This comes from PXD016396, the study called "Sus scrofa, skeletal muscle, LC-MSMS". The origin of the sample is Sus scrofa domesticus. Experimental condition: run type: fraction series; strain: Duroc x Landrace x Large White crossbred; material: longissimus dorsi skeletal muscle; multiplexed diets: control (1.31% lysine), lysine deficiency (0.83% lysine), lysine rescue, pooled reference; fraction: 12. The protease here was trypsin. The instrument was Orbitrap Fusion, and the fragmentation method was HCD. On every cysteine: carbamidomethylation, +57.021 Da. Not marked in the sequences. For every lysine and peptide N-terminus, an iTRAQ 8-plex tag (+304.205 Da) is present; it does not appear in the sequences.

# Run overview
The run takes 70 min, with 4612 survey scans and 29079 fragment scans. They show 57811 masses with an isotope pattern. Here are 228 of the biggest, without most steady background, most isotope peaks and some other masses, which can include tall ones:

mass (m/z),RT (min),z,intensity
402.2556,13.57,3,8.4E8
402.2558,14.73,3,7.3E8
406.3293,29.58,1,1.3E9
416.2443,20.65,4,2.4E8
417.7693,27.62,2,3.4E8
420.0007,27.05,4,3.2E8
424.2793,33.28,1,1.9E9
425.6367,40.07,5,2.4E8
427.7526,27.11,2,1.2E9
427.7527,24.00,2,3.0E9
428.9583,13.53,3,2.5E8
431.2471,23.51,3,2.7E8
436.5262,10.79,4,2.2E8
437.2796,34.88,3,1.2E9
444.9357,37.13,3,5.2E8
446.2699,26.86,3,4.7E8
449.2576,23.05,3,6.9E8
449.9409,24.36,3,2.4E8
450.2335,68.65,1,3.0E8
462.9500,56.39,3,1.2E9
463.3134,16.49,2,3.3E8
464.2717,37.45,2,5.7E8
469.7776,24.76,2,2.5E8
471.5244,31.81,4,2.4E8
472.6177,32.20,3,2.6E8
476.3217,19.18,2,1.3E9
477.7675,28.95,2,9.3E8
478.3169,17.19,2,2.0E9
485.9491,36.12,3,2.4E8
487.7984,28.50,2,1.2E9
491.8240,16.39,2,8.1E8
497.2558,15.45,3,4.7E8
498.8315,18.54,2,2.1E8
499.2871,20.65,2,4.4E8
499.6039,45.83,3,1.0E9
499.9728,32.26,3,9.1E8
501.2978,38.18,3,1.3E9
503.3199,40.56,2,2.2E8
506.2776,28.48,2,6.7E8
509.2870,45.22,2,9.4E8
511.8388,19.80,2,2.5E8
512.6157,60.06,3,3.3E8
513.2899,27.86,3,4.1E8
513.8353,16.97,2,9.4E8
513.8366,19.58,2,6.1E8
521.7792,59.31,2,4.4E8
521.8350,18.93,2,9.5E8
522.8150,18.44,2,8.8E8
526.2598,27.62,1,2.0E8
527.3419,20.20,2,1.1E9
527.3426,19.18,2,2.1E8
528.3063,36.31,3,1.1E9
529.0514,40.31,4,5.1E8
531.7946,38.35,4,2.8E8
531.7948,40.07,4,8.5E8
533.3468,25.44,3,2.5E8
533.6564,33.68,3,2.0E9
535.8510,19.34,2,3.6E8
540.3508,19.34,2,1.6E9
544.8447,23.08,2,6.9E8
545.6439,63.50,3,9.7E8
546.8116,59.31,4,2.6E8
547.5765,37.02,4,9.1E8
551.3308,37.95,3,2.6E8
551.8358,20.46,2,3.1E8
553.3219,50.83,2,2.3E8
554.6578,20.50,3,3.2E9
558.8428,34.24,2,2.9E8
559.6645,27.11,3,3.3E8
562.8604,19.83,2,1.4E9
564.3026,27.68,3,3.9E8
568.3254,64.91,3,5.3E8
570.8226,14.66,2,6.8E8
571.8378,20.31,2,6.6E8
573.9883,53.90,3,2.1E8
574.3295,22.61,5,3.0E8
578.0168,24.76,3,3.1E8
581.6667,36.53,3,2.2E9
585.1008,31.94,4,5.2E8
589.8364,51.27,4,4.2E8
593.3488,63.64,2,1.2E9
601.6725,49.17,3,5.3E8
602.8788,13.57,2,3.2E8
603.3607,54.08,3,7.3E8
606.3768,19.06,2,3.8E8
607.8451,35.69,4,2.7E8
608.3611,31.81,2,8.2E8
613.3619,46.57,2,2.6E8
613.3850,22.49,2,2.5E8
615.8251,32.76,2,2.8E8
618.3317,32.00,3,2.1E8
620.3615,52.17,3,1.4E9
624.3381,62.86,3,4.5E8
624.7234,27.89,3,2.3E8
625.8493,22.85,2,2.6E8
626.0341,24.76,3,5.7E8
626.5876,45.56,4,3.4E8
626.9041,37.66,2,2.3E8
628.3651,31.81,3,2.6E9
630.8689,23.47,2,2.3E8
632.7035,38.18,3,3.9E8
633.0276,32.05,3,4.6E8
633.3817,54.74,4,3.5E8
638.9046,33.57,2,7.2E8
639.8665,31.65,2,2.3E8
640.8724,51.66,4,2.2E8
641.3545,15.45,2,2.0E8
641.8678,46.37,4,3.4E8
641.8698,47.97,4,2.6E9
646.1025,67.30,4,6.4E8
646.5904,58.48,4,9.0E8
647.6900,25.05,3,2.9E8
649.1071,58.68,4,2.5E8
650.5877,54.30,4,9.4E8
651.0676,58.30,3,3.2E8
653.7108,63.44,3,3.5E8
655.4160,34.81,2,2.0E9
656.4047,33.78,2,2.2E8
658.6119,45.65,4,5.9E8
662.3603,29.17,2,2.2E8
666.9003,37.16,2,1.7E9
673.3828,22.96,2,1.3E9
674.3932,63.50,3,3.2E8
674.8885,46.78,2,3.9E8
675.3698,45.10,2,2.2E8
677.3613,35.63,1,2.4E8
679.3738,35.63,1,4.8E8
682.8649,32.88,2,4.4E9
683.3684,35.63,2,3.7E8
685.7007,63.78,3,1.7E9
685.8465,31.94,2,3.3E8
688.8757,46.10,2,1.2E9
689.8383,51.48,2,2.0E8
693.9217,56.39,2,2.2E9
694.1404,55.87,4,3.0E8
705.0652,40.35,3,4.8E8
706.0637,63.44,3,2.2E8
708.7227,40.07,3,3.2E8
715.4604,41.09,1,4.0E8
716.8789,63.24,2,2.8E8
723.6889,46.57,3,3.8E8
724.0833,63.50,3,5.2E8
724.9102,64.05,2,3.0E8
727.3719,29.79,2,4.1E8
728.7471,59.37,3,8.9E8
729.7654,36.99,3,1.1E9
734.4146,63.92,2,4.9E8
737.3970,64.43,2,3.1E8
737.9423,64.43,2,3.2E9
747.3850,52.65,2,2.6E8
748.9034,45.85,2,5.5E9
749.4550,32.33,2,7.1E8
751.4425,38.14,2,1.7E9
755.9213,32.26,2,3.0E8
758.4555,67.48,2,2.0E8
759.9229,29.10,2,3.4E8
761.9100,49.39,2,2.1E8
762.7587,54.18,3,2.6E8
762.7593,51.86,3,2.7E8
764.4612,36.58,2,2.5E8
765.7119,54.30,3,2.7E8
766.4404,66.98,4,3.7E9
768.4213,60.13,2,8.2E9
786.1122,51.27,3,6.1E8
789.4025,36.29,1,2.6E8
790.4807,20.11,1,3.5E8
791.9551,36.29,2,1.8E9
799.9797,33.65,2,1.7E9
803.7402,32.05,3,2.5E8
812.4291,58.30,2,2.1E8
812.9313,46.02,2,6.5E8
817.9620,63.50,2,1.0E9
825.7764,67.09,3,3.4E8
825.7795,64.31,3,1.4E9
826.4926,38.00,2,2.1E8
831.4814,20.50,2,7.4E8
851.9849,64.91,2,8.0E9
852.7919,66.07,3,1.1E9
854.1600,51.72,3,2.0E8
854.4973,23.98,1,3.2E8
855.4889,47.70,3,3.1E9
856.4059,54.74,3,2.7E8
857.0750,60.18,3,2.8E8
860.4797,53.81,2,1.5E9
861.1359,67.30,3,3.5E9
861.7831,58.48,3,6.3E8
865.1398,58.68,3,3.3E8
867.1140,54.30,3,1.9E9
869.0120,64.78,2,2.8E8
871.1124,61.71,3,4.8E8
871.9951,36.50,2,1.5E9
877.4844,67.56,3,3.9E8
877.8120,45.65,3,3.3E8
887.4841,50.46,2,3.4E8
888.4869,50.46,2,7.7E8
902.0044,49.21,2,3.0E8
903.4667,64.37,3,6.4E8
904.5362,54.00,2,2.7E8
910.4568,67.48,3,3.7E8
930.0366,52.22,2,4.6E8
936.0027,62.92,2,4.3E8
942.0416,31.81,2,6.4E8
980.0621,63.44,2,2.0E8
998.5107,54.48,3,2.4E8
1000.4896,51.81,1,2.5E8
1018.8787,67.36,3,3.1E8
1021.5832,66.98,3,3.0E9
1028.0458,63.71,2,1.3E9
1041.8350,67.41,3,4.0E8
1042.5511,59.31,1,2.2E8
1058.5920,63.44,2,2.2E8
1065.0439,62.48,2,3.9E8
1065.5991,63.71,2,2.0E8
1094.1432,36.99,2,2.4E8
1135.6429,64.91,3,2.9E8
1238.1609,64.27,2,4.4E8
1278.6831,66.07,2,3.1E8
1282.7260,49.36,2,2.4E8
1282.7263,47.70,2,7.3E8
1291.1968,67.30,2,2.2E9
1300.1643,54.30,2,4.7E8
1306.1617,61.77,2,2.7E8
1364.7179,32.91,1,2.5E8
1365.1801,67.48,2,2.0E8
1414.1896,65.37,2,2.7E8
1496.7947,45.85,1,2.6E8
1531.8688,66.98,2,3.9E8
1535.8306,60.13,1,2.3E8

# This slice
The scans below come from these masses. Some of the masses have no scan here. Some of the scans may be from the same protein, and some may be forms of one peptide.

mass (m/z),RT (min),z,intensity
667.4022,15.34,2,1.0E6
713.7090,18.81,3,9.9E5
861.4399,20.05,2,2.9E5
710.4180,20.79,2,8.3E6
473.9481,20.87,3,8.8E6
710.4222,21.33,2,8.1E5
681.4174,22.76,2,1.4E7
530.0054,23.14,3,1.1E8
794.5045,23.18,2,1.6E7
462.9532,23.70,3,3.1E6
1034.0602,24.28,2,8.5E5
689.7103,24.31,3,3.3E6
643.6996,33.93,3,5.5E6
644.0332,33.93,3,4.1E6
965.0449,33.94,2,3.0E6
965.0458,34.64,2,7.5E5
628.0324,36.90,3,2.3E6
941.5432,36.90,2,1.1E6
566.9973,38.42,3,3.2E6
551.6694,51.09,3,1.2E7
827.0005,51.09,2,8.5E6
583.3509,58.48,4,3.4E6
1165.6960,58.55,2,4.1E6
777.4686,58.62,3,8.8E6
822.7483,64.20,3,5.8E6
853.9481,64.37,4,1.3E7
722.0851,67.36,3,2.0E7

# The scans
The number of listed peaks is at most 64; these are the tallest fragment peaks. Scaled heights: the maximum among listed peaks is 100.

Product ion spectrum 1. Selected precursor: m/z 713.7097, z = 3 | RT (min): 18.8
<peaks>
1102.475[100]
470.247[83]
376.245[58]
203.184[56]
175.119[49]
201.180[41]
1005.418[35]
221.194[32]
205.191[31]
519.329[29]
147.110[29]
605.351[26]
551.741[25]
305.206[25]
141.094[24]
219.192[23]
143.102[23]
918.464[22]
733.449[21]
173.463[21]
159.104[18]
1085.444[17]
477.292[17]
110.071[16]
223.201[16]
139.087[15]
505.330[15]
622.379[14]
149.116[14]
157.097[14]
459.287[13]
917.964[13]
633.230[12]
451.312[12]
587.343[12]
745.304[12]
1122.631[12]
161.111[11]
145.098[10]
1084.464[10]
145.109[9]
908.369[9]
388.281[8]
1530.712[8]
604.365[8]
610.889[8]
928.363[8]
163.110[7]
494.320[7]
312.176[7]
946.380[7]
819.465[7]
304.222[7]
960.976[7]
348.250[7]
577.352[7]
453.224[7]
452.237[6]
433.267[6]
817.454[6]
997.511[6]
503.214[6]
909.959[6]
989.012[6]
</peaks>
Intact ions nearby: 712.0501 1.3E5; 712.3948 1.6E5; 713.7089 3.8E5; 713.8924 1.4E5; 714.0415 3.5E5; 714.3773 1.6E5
Possible sequences:
1) ATQKPPYCDGTHR (99%)
Ion assignments: H immonium at 110.071; y(1) at 175.119; y(2) at 312.176; a(1) at 348.250; b(1) at 376.245; y(4)-18 at 452.237; y(4)-17 at 453.224; b(2)-18 at 459.287; y(4) at 470.247; b(2) at 477.292; y(8)(2+) at 503.214; b(4)(2+) at 519.329; y(9)(2+) at 551.741; a(3) at 577.352; b(3)-18 at 587.343; b(3) at 605.351; int PPYCD at 633.230; y(6) at 745.304; y(7) at 908.369; y(8) at 1005.418; y(9)-18 at 1084.464; y(9)-17 at 1085.444; y(9) at 1102.475

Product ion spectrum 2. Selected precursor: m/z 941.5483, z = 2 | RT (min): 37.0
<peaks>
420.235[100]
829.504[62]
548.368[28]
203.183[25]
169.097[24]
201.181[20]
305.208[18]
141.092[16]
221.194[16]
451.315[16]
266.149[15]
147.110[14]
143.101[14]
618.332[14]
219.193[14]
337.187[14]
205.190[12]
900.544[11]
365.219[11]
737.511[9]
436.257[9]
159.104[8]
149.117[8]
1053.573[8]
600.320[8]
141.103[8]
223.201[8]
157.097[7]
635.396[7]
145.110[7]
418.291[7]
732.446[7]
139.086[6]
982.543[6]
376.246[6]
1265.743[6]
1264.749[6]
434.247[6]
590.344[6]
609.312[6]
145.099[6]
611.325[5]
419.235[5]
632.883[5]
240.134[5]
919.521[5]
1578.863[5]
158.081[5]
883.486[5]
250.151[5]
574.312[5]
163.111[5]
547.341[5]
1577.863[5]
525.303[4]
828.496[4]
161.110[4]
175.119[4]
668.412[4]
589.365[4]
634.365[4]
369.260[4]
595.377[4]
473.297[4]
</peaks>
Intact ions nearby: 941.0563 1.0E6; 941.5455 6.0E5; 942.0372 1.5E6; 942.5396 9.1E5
Possible sequences:
1) DPTPPAVAPPSPK (99%)
Ion assignments: int PA-28 at 141.103; int PA at 169.097; int PPA at 266.149; intact tag at 305.208; b(1) at 420.235; y(1) at 451.315; y(2) at 548.368; a(3) at 590.344; b(3)-18 at 600.320; b(3) at 618.332; y(10)(2+) at 632.883; y(3) at 635.396; y(4) at 732.446; y(5) at 829.504; b(6) at 883.486; y(6) at 900.544; b(7) at 982.543; b(8) at 1053.573; y(10) at 1264.749; y(10) isotope at 1265.743

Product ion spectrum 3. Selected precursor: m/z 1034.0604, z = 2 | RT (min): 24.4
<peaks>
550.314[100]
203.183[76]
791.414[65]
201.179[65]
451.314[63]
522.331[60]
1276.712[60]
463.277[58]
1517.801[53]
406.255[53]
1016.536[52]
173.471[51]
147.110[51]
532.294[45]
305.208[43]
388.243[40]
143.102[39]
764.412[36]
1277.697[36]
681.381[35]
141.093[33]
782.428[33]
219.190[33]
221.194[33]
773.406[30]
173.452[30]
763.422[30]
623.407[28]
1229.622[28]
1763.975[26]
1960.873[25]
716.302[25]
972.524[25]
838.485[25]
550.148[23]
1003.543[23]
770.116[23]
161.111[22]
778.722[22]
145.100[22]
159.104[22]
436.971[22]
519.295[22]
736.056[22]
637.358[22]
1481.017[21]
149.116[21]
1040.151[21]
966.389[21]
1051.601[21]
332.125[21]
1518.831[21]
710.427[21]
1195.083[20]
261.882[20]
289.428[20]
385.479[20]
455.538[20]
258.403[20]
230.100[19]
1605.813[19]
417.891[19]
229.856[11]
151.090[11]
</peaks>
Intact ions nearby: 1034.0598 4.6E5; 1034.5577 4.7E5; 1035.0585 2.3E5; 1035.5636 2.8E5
Possible sequences:
1) TGSPGSPGAGGVQSTAK (99%)
Ion assignments: intact tag at 305.208; b(1) at 406.255; y(1) at 451.314; b(2) at 463.277; b(3)-18 at 532.294; b(3) at 550.314; y(3) at 623.407; y(4) at 710.427; a(6) at 763.422; b(6)-18 at 773.406; b(6) at 791.414; y(5) at 838.485; b(9) at 1016.536; y(8) at 1051.601; b(12) at 1229.622; y(11) at 1276.712; y(14) at 1517.801

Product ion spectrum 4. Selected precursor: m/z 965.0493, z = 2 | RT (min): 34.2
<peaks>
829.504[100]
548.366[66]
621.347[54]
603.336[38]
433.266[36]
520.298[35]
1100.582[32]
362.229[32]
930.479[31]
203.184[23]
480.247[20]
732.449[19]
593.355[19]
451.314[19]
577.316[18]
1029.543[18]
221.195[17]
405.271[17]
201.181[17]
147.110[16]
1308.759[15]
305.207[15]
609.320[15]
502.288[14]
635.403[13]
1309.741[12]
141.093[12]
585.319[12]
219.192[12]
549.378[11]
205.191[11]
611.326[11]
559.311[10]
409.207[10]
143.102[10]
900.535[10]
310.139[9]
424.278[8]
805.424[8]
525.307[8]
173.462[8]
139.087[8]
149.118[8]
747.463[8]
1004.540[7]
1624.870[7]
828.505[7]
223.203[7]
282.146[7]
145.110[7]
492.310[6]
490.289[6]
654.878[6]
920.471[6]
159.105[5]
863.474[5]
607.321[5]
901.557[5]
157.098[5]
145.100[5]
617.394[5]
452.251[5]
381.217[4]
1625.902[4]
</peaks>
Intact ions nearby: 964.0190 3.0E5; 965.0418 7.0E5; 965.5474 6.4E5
Possible sequences:
1) GASTPPDVAPPSPK (99%)
Ion assignments: intact tag at 305.207; int PPD at 310.139; b(1) at 362.229; a(2) at 405.271; int PPDV at 409.207; b(2) at 433.266; y(1) at 451.314; a(3) at 492.310; b(3)-18 at 502.288; b(3) at 520.298; y(2) at 548.366; a(4) at 593.355; b(4)-18 at 603.336; y(3)-18 at 617.394; b(4) at 621.347; y(3) at 635.403; y(10)(2+) at 654.878; y(4) at 732.449; y(5) at 829.504; y(6) at 900.535; b(7) at 930.479; b(8) at 1029.543; b(9) at 1100.582

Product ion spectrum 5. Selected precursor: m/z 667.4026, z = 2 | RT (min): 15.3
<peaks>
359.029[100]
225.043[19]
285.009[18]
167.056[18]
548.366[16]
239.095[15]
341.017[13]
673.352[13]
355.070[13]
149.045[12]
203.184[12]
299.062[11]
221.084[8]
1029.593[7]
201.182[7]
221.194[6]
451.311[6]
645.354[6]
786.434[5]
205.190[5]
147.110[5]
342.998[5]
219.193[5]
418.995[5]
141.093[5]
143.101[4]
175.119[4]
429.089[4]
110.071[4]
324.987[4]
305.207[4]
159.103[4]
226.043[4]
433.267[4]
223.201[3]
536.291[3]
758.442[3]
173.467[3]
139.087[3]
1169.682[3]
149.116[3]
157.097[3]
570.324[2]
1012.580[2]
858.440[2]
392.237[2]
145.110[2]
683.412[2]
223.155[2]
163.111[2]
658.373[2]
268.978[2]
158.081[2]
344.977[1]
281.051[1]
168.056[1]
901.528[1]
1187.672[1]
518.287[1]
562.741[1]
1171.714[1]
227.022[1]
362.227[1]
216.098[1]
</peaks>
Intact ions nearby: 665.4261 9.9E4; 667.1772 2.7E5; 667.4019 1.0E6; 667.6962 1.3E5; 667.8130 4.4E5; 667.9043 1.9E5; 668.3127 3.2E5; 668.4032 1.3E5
Possible sequences:
1) SSGHLPK (60%)
Ion assignments: H immonium at 110.071; intact tag at 305.207; b(1) at 392.237; y(1) at 451.311; b(3)-18 at 518.287; b(3) at 536.291; y(2) at 548.366; a(4) at 645.354; b(4) at 673.352; a(5) at 758.442; b(5) at 786.434

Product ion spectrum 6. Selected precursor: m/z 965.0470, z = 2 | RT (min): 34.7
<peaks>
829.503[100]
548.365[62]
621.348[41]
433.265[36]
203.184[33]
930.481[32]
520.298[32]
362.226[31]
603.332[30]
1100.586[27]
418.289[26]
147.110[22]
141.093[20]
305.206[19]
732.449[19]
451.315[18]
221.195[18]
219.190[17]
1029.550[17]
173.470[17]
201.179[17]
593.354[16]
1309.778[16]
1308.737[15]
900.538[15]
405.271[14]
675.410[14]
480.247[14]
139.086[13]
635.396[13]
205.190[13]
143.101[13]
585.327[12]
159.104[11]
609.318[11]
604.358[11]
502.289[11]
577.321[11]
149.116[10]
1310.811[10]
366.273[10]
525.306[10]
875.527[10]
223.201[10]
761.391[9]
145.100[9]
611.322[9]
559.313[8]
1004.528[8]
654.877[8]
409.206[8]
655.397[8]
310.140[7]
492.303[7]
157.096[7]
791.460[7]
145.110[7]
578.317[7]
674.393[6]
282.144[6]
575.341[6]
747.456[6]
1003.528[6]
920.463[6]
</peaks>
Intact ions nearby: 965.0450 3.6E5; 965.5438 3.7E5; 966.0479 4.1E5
The same precursor as scan 4 and at about the same time. Shared peaks include scan 4's b(9), y(1), y(2), y(3), y(4), y(5), y(6) and y(10)(2+).
Possible sequences:
1) GASTPPDVAPPSPK (99%)
Ion assignments: int PPS at 282.144; int PPD at 310.140; b(1) at 362.226; a(2) at 405.271; int PPDV at 409.206; b(2) at 433.265; y(1) at 451.315; a(3) at 492.303; b(3)-18 at 502.289; b(3) at 520.298; y(2) at 548.365; a(4) at 593.354; b(4)-18 at 603.332; b(4) at 621.348; y(3) at 635.396; y(10)(2+) at 654.877; y(4) at 732.449; y(5) at 829.503; y(6) at 900.538; b(7) at 930.481; b(8) at 1029.550; b(9) at 1100.586; y(10) at 1308.737

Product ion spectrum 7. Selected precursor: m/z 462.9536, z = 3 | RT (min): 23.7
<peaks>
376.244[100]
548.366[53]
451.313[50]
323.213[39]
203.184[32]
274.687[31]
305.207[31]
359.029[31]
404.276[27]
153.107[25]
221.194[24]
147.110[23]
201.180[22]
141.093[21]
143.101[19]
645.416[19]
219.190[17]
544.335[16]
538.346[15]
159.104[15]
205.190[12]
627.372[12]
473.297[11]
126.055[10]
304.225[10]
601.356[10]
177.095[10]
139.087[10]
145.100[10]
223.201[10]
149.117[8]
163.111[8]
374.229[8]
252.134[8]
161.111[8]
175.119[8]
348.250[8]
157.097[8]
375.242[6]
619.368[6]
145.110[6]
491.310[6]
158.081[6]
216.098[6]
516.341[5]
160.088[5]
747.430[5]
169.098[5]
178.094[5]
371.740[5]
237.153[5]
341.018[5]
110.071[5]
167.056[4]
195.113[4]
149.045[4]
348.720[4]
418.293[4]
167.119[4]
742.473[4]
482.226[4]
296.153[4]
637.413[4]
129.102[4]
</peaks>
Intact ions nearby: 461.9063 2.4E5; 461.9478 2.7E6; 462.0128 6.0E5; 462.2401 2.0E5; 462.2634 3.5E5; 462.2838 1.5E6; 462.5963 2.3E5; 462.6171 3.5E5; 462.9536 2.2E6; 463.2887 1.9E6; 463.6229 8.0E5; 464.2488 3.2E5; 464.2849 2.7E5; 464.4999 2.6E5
Possible sequences:
1) APATPPPK (95%)
Ion assignments: y(2)(2+) at 274.687; intact tag at 305.207; y(3)(2+) at 323.213; a(1) at 348.250; y(4)(2+) at 371.740; b(1) at 376.244; y(1) at 451.313; b(2) at 473.297; a(3) at 516.341; b(3) at 544.335; y(2) at 548.366; b(4)-18 at 627.372; y(3) at 645.416; y(4) at 742.473

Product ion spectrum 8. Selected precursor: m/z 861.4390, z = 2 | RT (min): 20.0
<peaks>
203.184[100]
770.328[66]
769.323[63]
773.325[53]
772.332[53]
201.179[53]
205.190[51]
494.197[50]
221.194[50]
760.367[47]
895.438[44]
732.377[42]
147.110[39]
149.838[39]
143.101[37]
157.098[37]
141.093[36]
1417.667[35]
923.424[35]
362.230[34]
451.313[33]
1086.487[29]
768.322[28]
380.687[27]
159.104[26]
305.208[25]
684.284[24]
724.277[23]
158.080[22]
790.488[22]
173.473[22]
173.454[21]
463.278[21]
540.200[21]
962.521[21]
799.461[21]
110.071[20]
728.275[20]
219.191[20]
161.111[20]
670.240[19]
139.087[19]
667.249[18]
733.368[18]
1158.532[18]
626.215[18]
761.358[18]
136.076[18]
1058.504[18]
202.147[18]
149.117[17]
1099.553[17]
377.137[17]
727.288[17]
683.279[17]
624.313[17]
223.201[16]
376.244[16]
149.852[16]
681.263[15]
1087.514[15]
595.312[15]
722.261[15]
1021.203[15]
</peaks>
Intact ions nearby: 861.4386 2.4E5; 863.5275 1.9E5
Possible sequences:
1) GTCHYYANK (99%)
Ion assignments: H immonium at 110.071; Y immonium at 136.076; intact tag at 305.208; b(1) at 362.230; b(4)(2+) at 380.687; y(1) at 451.313; b(2) at 463.278; a(3) at 595.312; b(4) at 760.367; y(4) at 799.461; a(5) at 895.438; b(5) at 923.424; y(5) at 962.521; b(6) at 1086.487

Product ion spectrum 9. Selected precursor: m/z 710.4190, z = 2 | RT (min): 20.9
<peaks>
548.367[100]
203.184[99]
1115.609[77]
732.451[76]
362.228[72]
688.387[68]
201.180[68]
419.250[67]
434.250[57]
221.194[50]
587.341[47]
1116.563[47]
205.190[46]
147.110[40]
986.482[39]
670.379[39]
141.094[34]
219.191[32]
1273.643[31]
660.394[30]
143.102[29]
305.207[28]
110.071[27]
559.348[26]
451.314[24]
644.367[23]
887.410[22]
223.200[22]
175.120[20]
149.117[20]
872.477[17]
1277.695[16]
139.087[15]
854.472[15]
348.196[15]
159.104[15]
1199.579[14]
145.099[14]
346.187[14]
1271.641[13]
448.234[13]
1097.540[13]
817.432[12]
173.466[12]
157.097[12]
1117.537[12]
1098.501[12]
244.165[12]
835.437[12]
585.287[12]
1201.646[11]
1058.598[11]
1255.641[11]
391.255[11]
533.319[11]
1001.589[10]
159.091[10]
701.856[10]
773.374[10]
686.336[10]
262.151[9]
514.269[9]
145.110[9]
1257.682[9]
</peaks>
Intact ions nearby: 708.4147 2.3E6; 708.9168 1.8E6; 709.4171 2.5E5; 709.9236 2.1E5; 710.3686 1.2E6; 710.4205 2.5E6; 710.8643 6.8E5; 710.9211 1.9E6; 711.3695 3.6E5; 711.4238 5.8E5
Possible sequences:
1) GGPATPSPK (99%)
Ion assignments: b(1) at 362.228; a(2) at 391.255; b(2) at 419.250; y(1) at 451.314; y(2) at 548.367; a(4) at 559.348; b(4) at 587.341; a(5) at 660.394; b(5)-18 at 670.379; b(5) at 688.387; y(4) at 732.451; b(7)-18 at 854.472; b(7) at 872.477; y(7) at 1001.589; y(8) at 1058.598

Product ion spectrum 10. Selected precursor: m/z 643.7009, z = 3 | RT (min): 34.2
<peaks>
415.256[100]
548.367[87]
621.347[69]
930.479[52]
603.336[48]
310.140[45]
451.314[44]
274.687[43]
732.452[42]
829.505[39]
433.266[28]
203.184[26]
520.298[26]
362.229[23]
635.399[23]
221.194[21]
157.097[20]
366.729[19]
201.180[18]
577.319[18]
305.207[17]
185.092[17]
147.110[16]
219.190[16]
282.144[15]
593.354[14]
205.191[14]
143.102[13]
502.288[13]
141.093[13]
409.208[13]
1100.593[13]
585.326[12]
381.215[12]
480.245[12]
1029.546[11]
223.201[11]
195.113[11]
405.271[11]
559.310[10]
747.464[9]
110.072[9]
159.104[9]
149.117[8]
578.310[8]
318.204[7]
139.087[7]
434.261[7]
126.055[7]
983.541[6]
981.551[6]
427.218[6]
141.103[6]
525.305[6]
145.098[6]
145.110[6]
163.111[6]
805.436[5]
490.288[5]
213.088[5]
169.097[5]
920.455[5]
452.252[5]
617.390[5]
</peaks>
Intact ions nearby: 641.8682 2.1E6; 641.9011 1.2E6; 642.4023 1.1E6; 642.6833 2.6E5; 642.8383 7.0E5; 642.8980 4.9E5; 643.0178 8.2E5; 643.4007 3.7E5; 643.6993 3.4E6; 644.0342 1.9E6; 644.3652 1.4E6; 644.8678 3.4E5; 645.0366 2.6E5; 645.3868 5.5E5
The same neutral mass as scan 6, in a different charge state and at about the same time. Shared peaks include that scan's b(7), b(8), b(9), y(1), y(2), y(3), y(4) and y(5).
Possible sequences:
1) GASTPPDVAPPSPK (99%)
Ion assignments: int AP-28 at 141.103; int PS-28 at 157.097; int AP at 169.097; int PS at 185.092; int PP at 195.113; int PD at 213.088; y(2)(2+) at 274.687; int PPS at 282.144; int PPD at 310.140; y(3)(2+) at 318.204; b(1) at 362.229; y(4)(2+) at 366.729; a(2) at 405.271; int PPDV at 409.208; y(5)(2+) at 415.256; b(2) at 433.266; y(1) at 451.314; int PPDVA at 480.245; b(3)-18 at 502.288; b(3) at 520.298; y(2) at 548.367; a(4) at 593.354; b(4)-18 at 603.336; y(3)-18 at 617.390; b(4) at 621.347; y(3) at 635.399; y(4) at 732.452; y(5) at 829.505; b(7) at 930.479; b(8) at 1029.546; b(9) at 1100.593

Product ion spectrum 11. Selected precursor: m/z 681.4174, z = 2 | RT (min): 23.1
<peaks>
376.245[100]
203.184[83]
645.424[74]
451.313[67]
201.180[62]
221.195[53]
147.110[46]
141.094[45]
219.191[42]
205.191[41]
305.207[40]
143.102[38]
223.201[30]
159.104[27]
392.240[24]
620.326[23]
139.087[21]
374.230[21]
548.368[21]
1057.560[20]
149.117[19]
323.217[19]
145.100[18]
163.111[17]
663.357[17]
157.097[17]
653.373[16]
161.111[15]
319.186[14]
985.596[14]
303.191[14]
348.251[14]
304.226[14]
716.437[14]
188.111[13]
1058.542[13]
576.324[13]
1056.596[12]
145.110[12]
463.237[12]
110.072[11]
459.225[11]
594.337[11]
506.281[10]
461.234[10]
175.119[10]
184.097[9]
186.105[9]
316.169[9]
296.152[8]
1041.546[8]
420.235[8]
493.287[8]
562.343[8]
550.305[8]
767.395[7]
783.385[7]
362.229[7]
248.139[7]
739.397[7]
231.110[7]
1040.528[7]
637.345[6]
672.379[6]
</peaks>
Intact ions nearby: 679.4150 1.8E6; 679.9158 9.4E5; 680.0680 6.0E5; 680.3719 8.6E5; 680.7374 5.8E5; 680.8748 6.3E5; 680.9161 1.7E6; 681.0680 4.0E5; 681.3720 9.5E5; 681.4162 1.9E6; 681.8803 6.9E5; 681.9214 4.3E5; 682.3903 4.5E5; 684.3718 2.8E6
Possible sequences:
1) APATAPPK with an M+1 precursor (90%)
Ion assignments: a(1) at 348.251; b(1) at 376.245; y(1) at 451.313; y(2) at 548.368; y(3) at 645.424; b(5) at 716.437; y(7) at 985.596

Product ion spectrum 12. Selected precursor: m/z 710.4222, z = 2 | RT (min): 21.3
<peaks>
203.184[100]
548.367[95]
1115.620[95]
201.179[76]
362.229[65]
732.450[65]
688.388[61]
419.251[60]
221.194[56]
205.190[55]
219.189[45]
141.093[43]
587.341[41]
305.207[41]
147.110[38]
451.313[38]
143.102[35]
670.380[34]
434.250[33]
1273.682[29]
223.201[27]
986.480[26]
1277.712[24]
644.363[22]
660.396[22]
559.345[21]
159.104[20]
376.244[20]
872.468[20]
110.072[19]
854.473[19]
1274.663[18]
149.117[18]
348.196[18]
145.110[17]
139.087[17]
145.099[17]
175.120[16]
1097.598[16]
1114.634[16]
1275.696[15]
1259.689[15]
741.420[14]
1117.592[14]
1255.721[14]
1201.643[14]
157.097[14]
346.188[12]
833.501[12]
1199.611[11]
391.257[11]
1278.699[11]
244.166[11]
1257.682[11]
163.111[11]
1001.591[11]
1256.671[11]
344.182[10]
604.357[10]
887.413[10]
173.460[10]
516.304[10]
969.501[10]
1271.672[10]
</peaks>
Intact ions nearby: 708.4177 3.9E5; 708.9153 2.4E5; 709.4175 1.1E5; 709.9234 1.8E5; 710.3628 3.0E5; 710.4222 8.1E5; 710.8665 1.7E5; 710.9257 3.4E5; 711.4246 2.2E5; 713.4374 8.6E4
The same precursor as scan 9 and at about the same time. Shared peaks include that scan's b(2), b(4), b(5), b(7), y(1), y(2), y(4) and y(7).
Possible sequences:
1) GGPATPSPK (99%)
Ion assignments: b(1) at 362.229; a(2) at 391.257; b(2) at 419.251; y(1) at 451.313; b(3) at 516.304; y(2) at 548.367; a(4) at 559.345; b(4) at 587.341; a(5) at 660.396; b(5)-18 at 670.380; b(5) at 688.388; y(4) at 732.450; y(5) at 833.501; b(7)-18 at 854.473; b(7) at 872.468; y(7) at 1001.591

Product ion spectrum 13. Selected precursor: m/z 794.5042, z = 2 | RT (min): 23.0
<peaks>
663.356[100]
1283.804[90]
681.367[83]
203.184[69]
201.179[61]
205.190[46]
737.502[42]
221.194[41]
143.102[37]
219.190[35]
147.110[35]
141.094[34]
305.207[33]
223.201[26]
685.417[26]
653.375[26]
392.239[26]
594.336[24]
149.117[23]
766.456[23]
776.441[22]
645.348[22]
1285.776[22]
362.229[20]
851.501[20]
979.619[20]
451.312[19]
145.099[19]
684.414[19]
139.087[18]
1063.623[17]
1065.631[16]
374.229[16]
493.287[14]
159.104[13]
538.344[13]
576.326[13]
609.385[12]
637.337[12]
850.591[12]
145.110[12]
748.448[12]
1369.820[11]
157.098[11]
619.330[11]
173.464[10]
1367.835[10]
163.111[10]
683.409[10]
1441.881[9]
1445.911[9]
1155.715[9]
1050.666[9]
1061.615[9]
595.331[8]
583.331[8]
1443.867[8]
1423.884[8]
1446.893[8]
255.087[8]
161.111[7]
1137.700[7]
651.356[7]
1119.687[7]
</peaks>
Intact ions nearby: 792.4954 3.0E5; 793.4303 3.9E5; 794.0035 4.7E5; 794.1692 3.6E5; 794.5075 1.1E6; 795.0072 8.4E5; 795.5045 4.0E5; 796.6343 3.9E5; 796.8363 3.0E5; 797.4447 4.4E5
Possible sequences:
1) AGNKASK (90%)
Ion assignments: y(1) at 451.312; y(2) at 538.344; y(3) at 609.385; b(4) at 979.619; b(5) at 1050.666; b(6)-18 at 1119.687; b(6) at 1137.700; y(5) at 1155.715

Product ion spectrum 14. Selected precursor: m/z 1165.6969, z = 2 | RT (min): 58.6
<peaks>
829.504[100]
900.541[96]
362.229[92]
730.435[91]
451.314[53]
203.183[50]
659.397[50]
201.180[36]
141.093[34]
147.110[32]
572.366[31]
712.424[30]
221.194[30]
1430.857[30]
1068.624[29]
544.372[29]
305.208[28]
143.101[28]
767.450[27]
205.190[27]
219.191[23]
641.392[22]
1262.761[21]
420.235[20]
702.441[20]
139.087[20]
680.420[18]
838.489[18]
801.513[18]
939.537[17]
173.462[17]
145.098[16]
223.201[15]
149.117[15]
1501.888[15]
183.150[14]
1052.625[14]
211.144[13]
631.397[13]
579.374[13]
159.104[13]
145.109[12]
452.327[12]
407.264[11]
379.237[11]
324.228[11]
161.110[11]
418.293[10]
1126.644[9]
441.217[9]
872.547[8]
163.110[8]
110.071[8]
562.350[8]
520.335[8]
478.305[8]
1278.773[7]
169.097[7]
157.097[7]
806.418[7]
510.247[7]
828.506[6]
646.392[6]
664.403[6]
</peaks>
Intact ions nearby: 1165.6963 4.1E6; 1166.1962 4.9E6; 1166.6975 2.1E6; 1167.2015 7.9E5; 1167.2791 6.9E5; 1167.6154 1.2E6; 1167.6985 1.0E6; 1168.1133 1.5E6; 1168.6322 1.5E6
Possible sequences:
1) GPLSAVAPAPLLTASTQK (99%)
Ion assignments: int AP at 169.097; int PL-28 at 183.150; int PL at 211.144; int PLL at 324.228; b(1) at 362.229; y(1) at 451.314; a(3) at 544.372; y(2)-17 at 562.350; b(3) at 572.366; y(2) at 579.374; b(4)-18 at 641.392; b(4) at 659.397; y(3) at 680.420; a(5) at 702.441; b(5)-18 at 712.424; b(5) at 730.435; y(4) at 767.450; a(6) at 801.513; b(6) at 829.504; y(5) at 838.489; a(7) at 872.547; b(7) at 900.541; y(6) at 939.537; y(7) at 1052.625; b(9) at 1068.624; y(9) at 1262.761; b(11) at 1278.773; y(11) at 1430.857; y(12) at 1501.888

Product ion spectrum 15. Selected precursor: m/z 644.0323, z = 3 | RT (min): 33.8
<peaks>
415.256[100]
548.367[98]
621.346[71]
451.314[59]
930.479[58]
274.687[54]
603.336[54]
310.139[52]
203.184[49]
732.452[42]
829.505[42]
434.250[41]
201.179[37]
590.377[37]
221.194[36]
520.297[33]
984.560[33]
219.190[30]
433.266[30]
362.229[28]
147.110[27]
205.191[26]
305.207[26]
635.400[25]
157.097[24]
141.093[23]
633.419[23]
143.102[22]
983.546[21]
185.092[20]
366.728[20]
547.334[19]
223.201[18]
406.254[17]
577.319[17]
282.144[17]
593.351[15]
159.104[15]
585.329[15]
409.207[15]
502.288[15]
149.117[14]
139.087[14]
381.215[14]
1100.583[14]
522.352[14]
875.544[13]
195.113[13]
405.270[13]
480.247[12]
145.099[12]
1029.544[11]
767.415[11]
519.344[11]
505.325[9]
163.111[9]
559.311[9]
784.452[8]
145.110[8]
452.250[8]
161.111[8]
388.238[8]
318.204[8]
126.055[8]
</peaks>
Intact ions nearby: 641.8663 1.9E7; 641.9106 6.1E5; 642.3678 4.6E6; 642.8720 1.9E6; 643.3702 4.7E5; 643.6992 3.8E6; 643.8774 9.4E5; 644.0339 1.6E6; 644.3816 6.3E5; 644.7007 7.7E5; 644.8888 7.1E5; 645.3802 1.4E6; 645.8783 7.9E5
Possible sequences:
1) GASTPPDVAPPSPK with an M+1 precursor (99%)
Ion assignments: int PS-28 at 157.097; int PS at 185.092; int PP at 195.113; y(2)(2+) at 274.687; int PPS at 282.144; int PPD at 310.139; y(3)(2+) at 318.204; b(1) at 362.229; y(4)(2+) at 366.728; a(2) at 405.270; y(5)-18(2+) at 406.254; int PPDV at 409.207; y(5)(2+) at 415.256; b(2) at 433.266; y(1) at 451.314; b(3)-18 at 502.288; b(3) at 520.297; y(2) at 548.367; a(4) at 593.351; b(4)-18 at 603.336; b(4) at 621.346; y(3) at 635.400; y(4) at 732.452; y(5) at 829.505; b(7) at 930.479; b(8) at 1029.544; b(9) at 1100.583

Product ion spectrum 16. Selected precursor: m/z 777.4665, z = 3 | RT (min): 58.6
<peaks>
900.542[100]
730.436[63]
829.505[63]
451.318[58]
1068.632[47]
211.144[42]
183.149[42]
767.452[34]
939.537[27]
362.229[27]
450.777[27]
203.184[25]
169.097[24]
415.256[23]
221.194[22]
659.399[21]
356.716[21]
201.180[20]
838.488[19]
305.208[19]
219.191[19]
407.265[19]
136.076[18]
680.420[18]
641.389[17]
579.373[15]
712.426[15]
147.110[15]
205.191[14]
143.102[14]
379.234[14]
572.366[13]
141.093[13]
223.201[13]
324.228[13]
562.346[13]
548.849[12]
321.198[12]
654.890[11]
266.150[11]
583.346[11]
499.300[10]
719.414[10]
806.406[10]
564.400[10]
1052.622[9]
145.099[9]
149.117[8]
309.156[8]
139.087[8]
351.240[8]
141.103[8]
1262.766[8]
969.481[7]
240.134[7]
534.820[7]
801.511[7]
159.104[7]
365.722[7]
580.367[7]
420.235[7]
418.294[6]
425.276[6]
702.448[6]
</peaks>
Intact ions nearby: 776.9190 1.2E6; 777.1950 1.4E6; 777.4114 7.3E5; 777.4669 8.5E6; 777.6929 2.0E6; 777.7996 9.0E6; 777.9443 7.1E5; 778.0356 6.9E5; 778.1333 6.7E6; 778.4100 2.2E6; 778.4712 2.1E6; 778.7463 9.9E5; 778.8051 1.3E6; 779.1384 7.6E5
Same neutral mass as scan 14, in a different charge state and at about the same time. Recurring here: that scan's y(1), y(2), y(3), y(4), y(5), y(6), y(7) and y(9).
Possible sequences:
1) GPLSAVAPAPLLTASTQK (99%)
Ion assignments: int AP-28 at 141.103; int AP at 169.097; int PL-28 at 183.149; int PL at 211.144; int APA at 240.134; int PAP at 266.150; int PLL at 324.228; b(1) at 362.229; int PAPL at 379.234; int PLLT at 425.276; y(1) at 451.318; y(2)-17 at 562.346; b(3) at 572.366; y(2) at 579.373; int PLLTAS at 583.346; b(4)-18 at 641.389; b(4) at 659.399; y(3) at 680.420; b(5)-18 at 712.426; b(5) at 730.436; y(4) at 767.452; a(6) at 801.511; b(6) at 829.505; y(5) at 838.488; b(7) at 900.542; y(6) at 939.537; y(7) at 1052.622; b(9) at 1068.632; y(9) at 1262.766

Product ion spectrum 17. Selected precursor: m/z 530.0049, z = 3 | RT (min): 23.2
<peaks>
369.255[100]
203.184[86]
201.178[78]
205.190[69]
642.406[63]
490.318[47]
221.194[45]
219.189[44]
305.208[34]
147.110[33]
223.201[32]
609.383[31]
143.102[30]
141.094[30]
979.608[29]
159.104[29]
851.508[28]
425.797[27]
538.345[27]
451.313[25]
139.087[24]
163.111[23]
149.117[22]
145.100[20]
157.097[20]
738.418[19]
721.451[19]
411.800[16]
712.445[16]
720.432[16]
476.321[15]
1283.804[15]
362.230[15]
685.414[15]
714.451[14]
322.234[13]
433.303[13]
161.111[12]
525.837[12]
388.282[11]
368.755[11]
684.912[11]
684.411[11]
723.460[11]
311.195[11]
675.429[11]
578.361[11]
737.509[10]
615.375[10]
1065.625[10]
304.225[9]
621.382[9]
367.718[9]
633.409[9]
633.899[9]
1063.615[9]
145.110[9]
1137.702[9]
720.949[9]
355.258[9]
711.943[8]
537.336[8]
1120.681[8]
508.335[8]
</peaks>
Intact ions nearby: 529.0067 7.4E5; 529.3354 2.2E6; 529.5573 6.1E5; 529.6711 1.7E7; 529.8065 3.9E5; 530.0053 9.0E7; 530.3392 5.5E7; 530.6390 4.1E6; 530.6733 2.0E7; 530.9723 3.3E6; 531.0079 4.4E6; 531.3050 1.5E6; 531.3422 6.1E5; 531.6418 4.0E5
Possible sequences:
1) AKNGTGK (40%)
2) AGNKASK (20%)
More than one peptide fits the precursor and some of the fragments.
Ion assignments for the first candidate: intact tag at 305.208; y(1)-18 at 433.303; y(1) at 451.313; y(2) at 508.335; y(3) at 609.383; b(4) at 979.608; b(5)-17 at 1063.615

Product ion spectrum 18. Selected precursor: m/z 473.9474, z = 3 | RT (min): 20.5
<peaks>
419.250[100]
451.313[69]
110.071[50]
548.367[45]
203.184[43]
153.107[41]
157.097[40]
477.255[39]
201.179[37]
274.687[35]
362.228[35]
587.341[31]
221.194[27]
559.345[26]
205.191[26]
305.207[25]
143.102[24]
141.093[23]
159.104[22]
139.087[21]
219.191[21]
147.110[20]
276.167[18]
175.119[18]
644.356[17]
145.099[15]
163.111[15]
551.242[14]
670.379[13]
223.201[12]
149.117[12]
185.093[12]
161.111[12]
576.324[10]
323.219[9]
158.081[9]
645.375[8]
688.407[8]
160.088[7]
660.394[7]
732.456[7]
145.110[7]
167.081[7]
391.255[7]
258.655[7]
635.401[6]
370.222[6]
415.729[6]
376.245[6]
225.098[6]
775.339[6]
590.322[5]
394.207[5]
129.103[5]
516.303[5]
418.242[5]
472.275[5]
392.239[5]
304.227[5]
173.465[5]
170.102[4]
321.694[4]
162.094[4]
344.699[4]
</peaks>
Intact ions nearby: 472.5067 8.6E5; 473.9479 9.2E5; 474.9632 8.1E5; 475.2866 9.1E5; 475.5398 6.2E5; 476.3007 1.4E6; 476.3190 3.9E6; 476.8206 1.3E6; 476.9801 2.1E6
The same neutral mass as scan 9, in a different charge state and at about the same time. Recurring here: that scan's b(1), b(2), b(4), y(1), y(2) and y(4).
Possible sequences:
1) GGPATPSPK (99%)
Ion assignments: y(2)(2+) at 274.687; intact tag at 305.207; b(1) at 362.228; a(2) at 391.255; b(2) at 419.250; y(1) at 451.313; b(3) at 516.303; y(2) at 548.367; a(4) at 559.345; b(4) at 587.341; y(3) at 635.401; b(5)-18 at 670.379; y(4) at 732.456

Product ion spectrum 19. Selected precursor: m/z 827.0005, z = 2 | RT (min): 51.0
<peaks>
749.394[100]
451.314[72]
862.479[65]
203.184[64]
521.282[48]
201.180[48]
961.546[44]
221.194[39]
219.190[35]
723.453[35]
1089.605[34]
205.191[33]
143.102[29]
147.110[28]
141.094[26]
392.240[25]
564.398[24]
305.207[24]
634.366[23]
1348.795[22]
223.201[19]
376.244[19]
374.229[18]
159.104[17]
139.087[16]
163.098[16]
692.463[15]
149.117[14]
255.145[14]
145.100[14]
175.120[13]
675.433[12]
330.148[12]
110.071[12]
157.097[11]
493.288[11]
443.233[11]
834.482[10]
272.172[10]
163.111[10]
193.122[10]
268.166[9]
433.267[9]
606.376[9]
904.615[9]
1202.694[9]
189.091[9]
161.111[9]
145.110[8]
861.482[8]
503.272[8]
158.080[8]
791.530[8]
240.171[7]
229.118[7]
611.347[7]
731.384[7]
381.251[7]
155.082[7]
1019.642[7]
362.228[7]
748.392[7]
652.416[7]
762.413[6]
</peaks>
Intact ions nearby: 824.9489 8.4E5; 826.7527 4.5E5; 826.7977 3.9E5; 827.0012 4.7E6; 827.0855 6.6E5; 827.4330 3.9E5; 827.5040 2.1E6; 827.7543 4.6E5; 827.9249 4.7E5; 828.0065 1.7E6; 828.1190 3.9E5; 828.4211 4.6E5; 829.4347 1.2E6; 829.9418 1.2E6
Possible sequences:
1) SEIDLVQIK (99%)
Ion assignments: int ID at 229.118; b(1) at 392.240; y(1) at 451.314; a(2) at 493.288; b(2)-18 at 503.272; b(2) at 521.282; y(2) at 564.398; a(3) at 606.376; b(3) at 634.366; y(3)-17 at 675.433; y(3) at 692.463; b(4)-18 at 731.384; b(4) at 749.394; y(4) at 791.530; a(5) at 834.482; b(5) at 862.479; y(5) at 904.615; b(6) at 961.546; y(6) at 1019.642; b(7) at 1089.605; b(8) at 1202.694

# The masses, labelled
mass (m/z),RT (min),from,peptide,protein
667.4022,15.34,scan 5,SSGHLPK (uncertain),"Nascent polypeptide associated complex subunit alpha (A0A8D2C507), if the peptide is right"
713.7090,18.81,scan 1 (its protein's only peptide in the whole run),ATQKPPYCDGTHR,CISD3 (rests on one peptide)
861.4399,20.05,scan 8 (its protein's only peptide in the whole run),GTCHYYANK,COL4A2 (rests on one peptide)
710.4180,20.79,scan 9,GGPATPSPK,Nascent polypeptide associated complex subunit alpha (A0A8D2C507)
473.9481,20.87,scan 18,GGPATPSPK,Nascent polypeptide associated complex subunit alpha (A0A8D2C507)
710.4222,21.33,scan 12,GGPATPSPK,Nascent polypeptide associated complex subunit alpha (A0A8D2C507)
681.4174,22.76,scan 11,APATAPPK with an M+1 precursor,Nascent polypeptide associated complex subunit alpha (A0A8D2C507)
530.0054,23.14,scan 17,AKNGTGK (only a guess),-
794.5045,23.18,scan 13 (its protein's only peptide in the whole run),AGNKASK,DNA mismatch repair protein (A0A480QJ35) (rests on one peptide)
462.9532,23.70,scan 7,APATPPPK,Nascent polypeptide associated complex subunit alpha (A0A8D2C507)
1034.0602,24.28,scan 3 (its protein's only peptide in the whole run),TGSPGSPGAGGVQSTAK,DYNC1LI2 (rests on one peptide)
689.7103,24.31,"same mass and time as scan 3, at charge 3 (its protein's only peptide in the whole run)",TGSPGSPGAGGVQSTAK,DYNC1LI2 (rests on one peptide)
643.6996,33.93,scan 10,GASTPPDVAPPSPK,Nascent polypeptide associated complex subunit alpha (A0A8D2C507)
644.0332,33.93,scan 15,GASTPPDVAPPSPK with an M+1 precursor,Nascent polypeptide associated complex subunit alpha (A0A8D2C507)
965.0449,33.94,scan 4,GASTPPDVAPPSPK,Nascent polypeptide associated complex subunit alpha (A0A8D2C507)
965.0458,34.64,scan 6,GASTPPDVAPPSPK,Nascent polypeptide associated complex subunit alpha (A0A8D2C507)
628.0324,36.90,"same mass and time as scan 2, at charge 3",DPTPPAVAPPSPK,Nascent polypeptide associated complex subunit alpha (A0A8D2C507)
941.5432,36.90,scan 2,DPTPPAVAPPSPK,Nascent polypeptide associated complex subunit alpha (A0A8D2C507)
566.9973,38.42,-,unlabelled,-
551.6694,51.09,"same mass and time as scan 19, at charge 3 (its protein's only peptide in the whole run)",SEIDLVQIK,ANXA7 (rests on one peptide)
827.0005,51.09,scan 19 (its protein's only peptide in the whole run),SEIDLVQIK,ANXA7 (rests on one peptide)
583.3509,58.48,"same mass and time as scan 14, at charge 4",GPLSAVAPAPLLTASTQK,Nascent polypeptide associated complex subunit alpha (A0A8D2C507)
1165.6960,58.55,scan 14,GPLSAVAPAPLLTASTQK,Nascent polypeptide associated complex subunit alpha (A0A8D2C507)
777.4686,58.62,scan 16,GPLSAVAPAPLLTASTQK,Nascent polypeptide associated complex subunit alpha (A0A8D2C507)
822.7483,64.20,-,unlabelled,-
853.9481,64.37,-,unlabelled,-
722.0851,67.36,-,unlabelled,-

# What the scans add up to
- Scans 2, 4, 6, 7, 9, 10, 11, 12, 14, 15, 16 and 18: 6 peptides of Nascent polypeptide associated complex subunit alpha (A0A8D2C507). These scans cover residues 989-1010, 1012-1019, 1076-1083, 1232-1245 and 1590-1607 of its 1953 residues. Scan 5 may belong here too.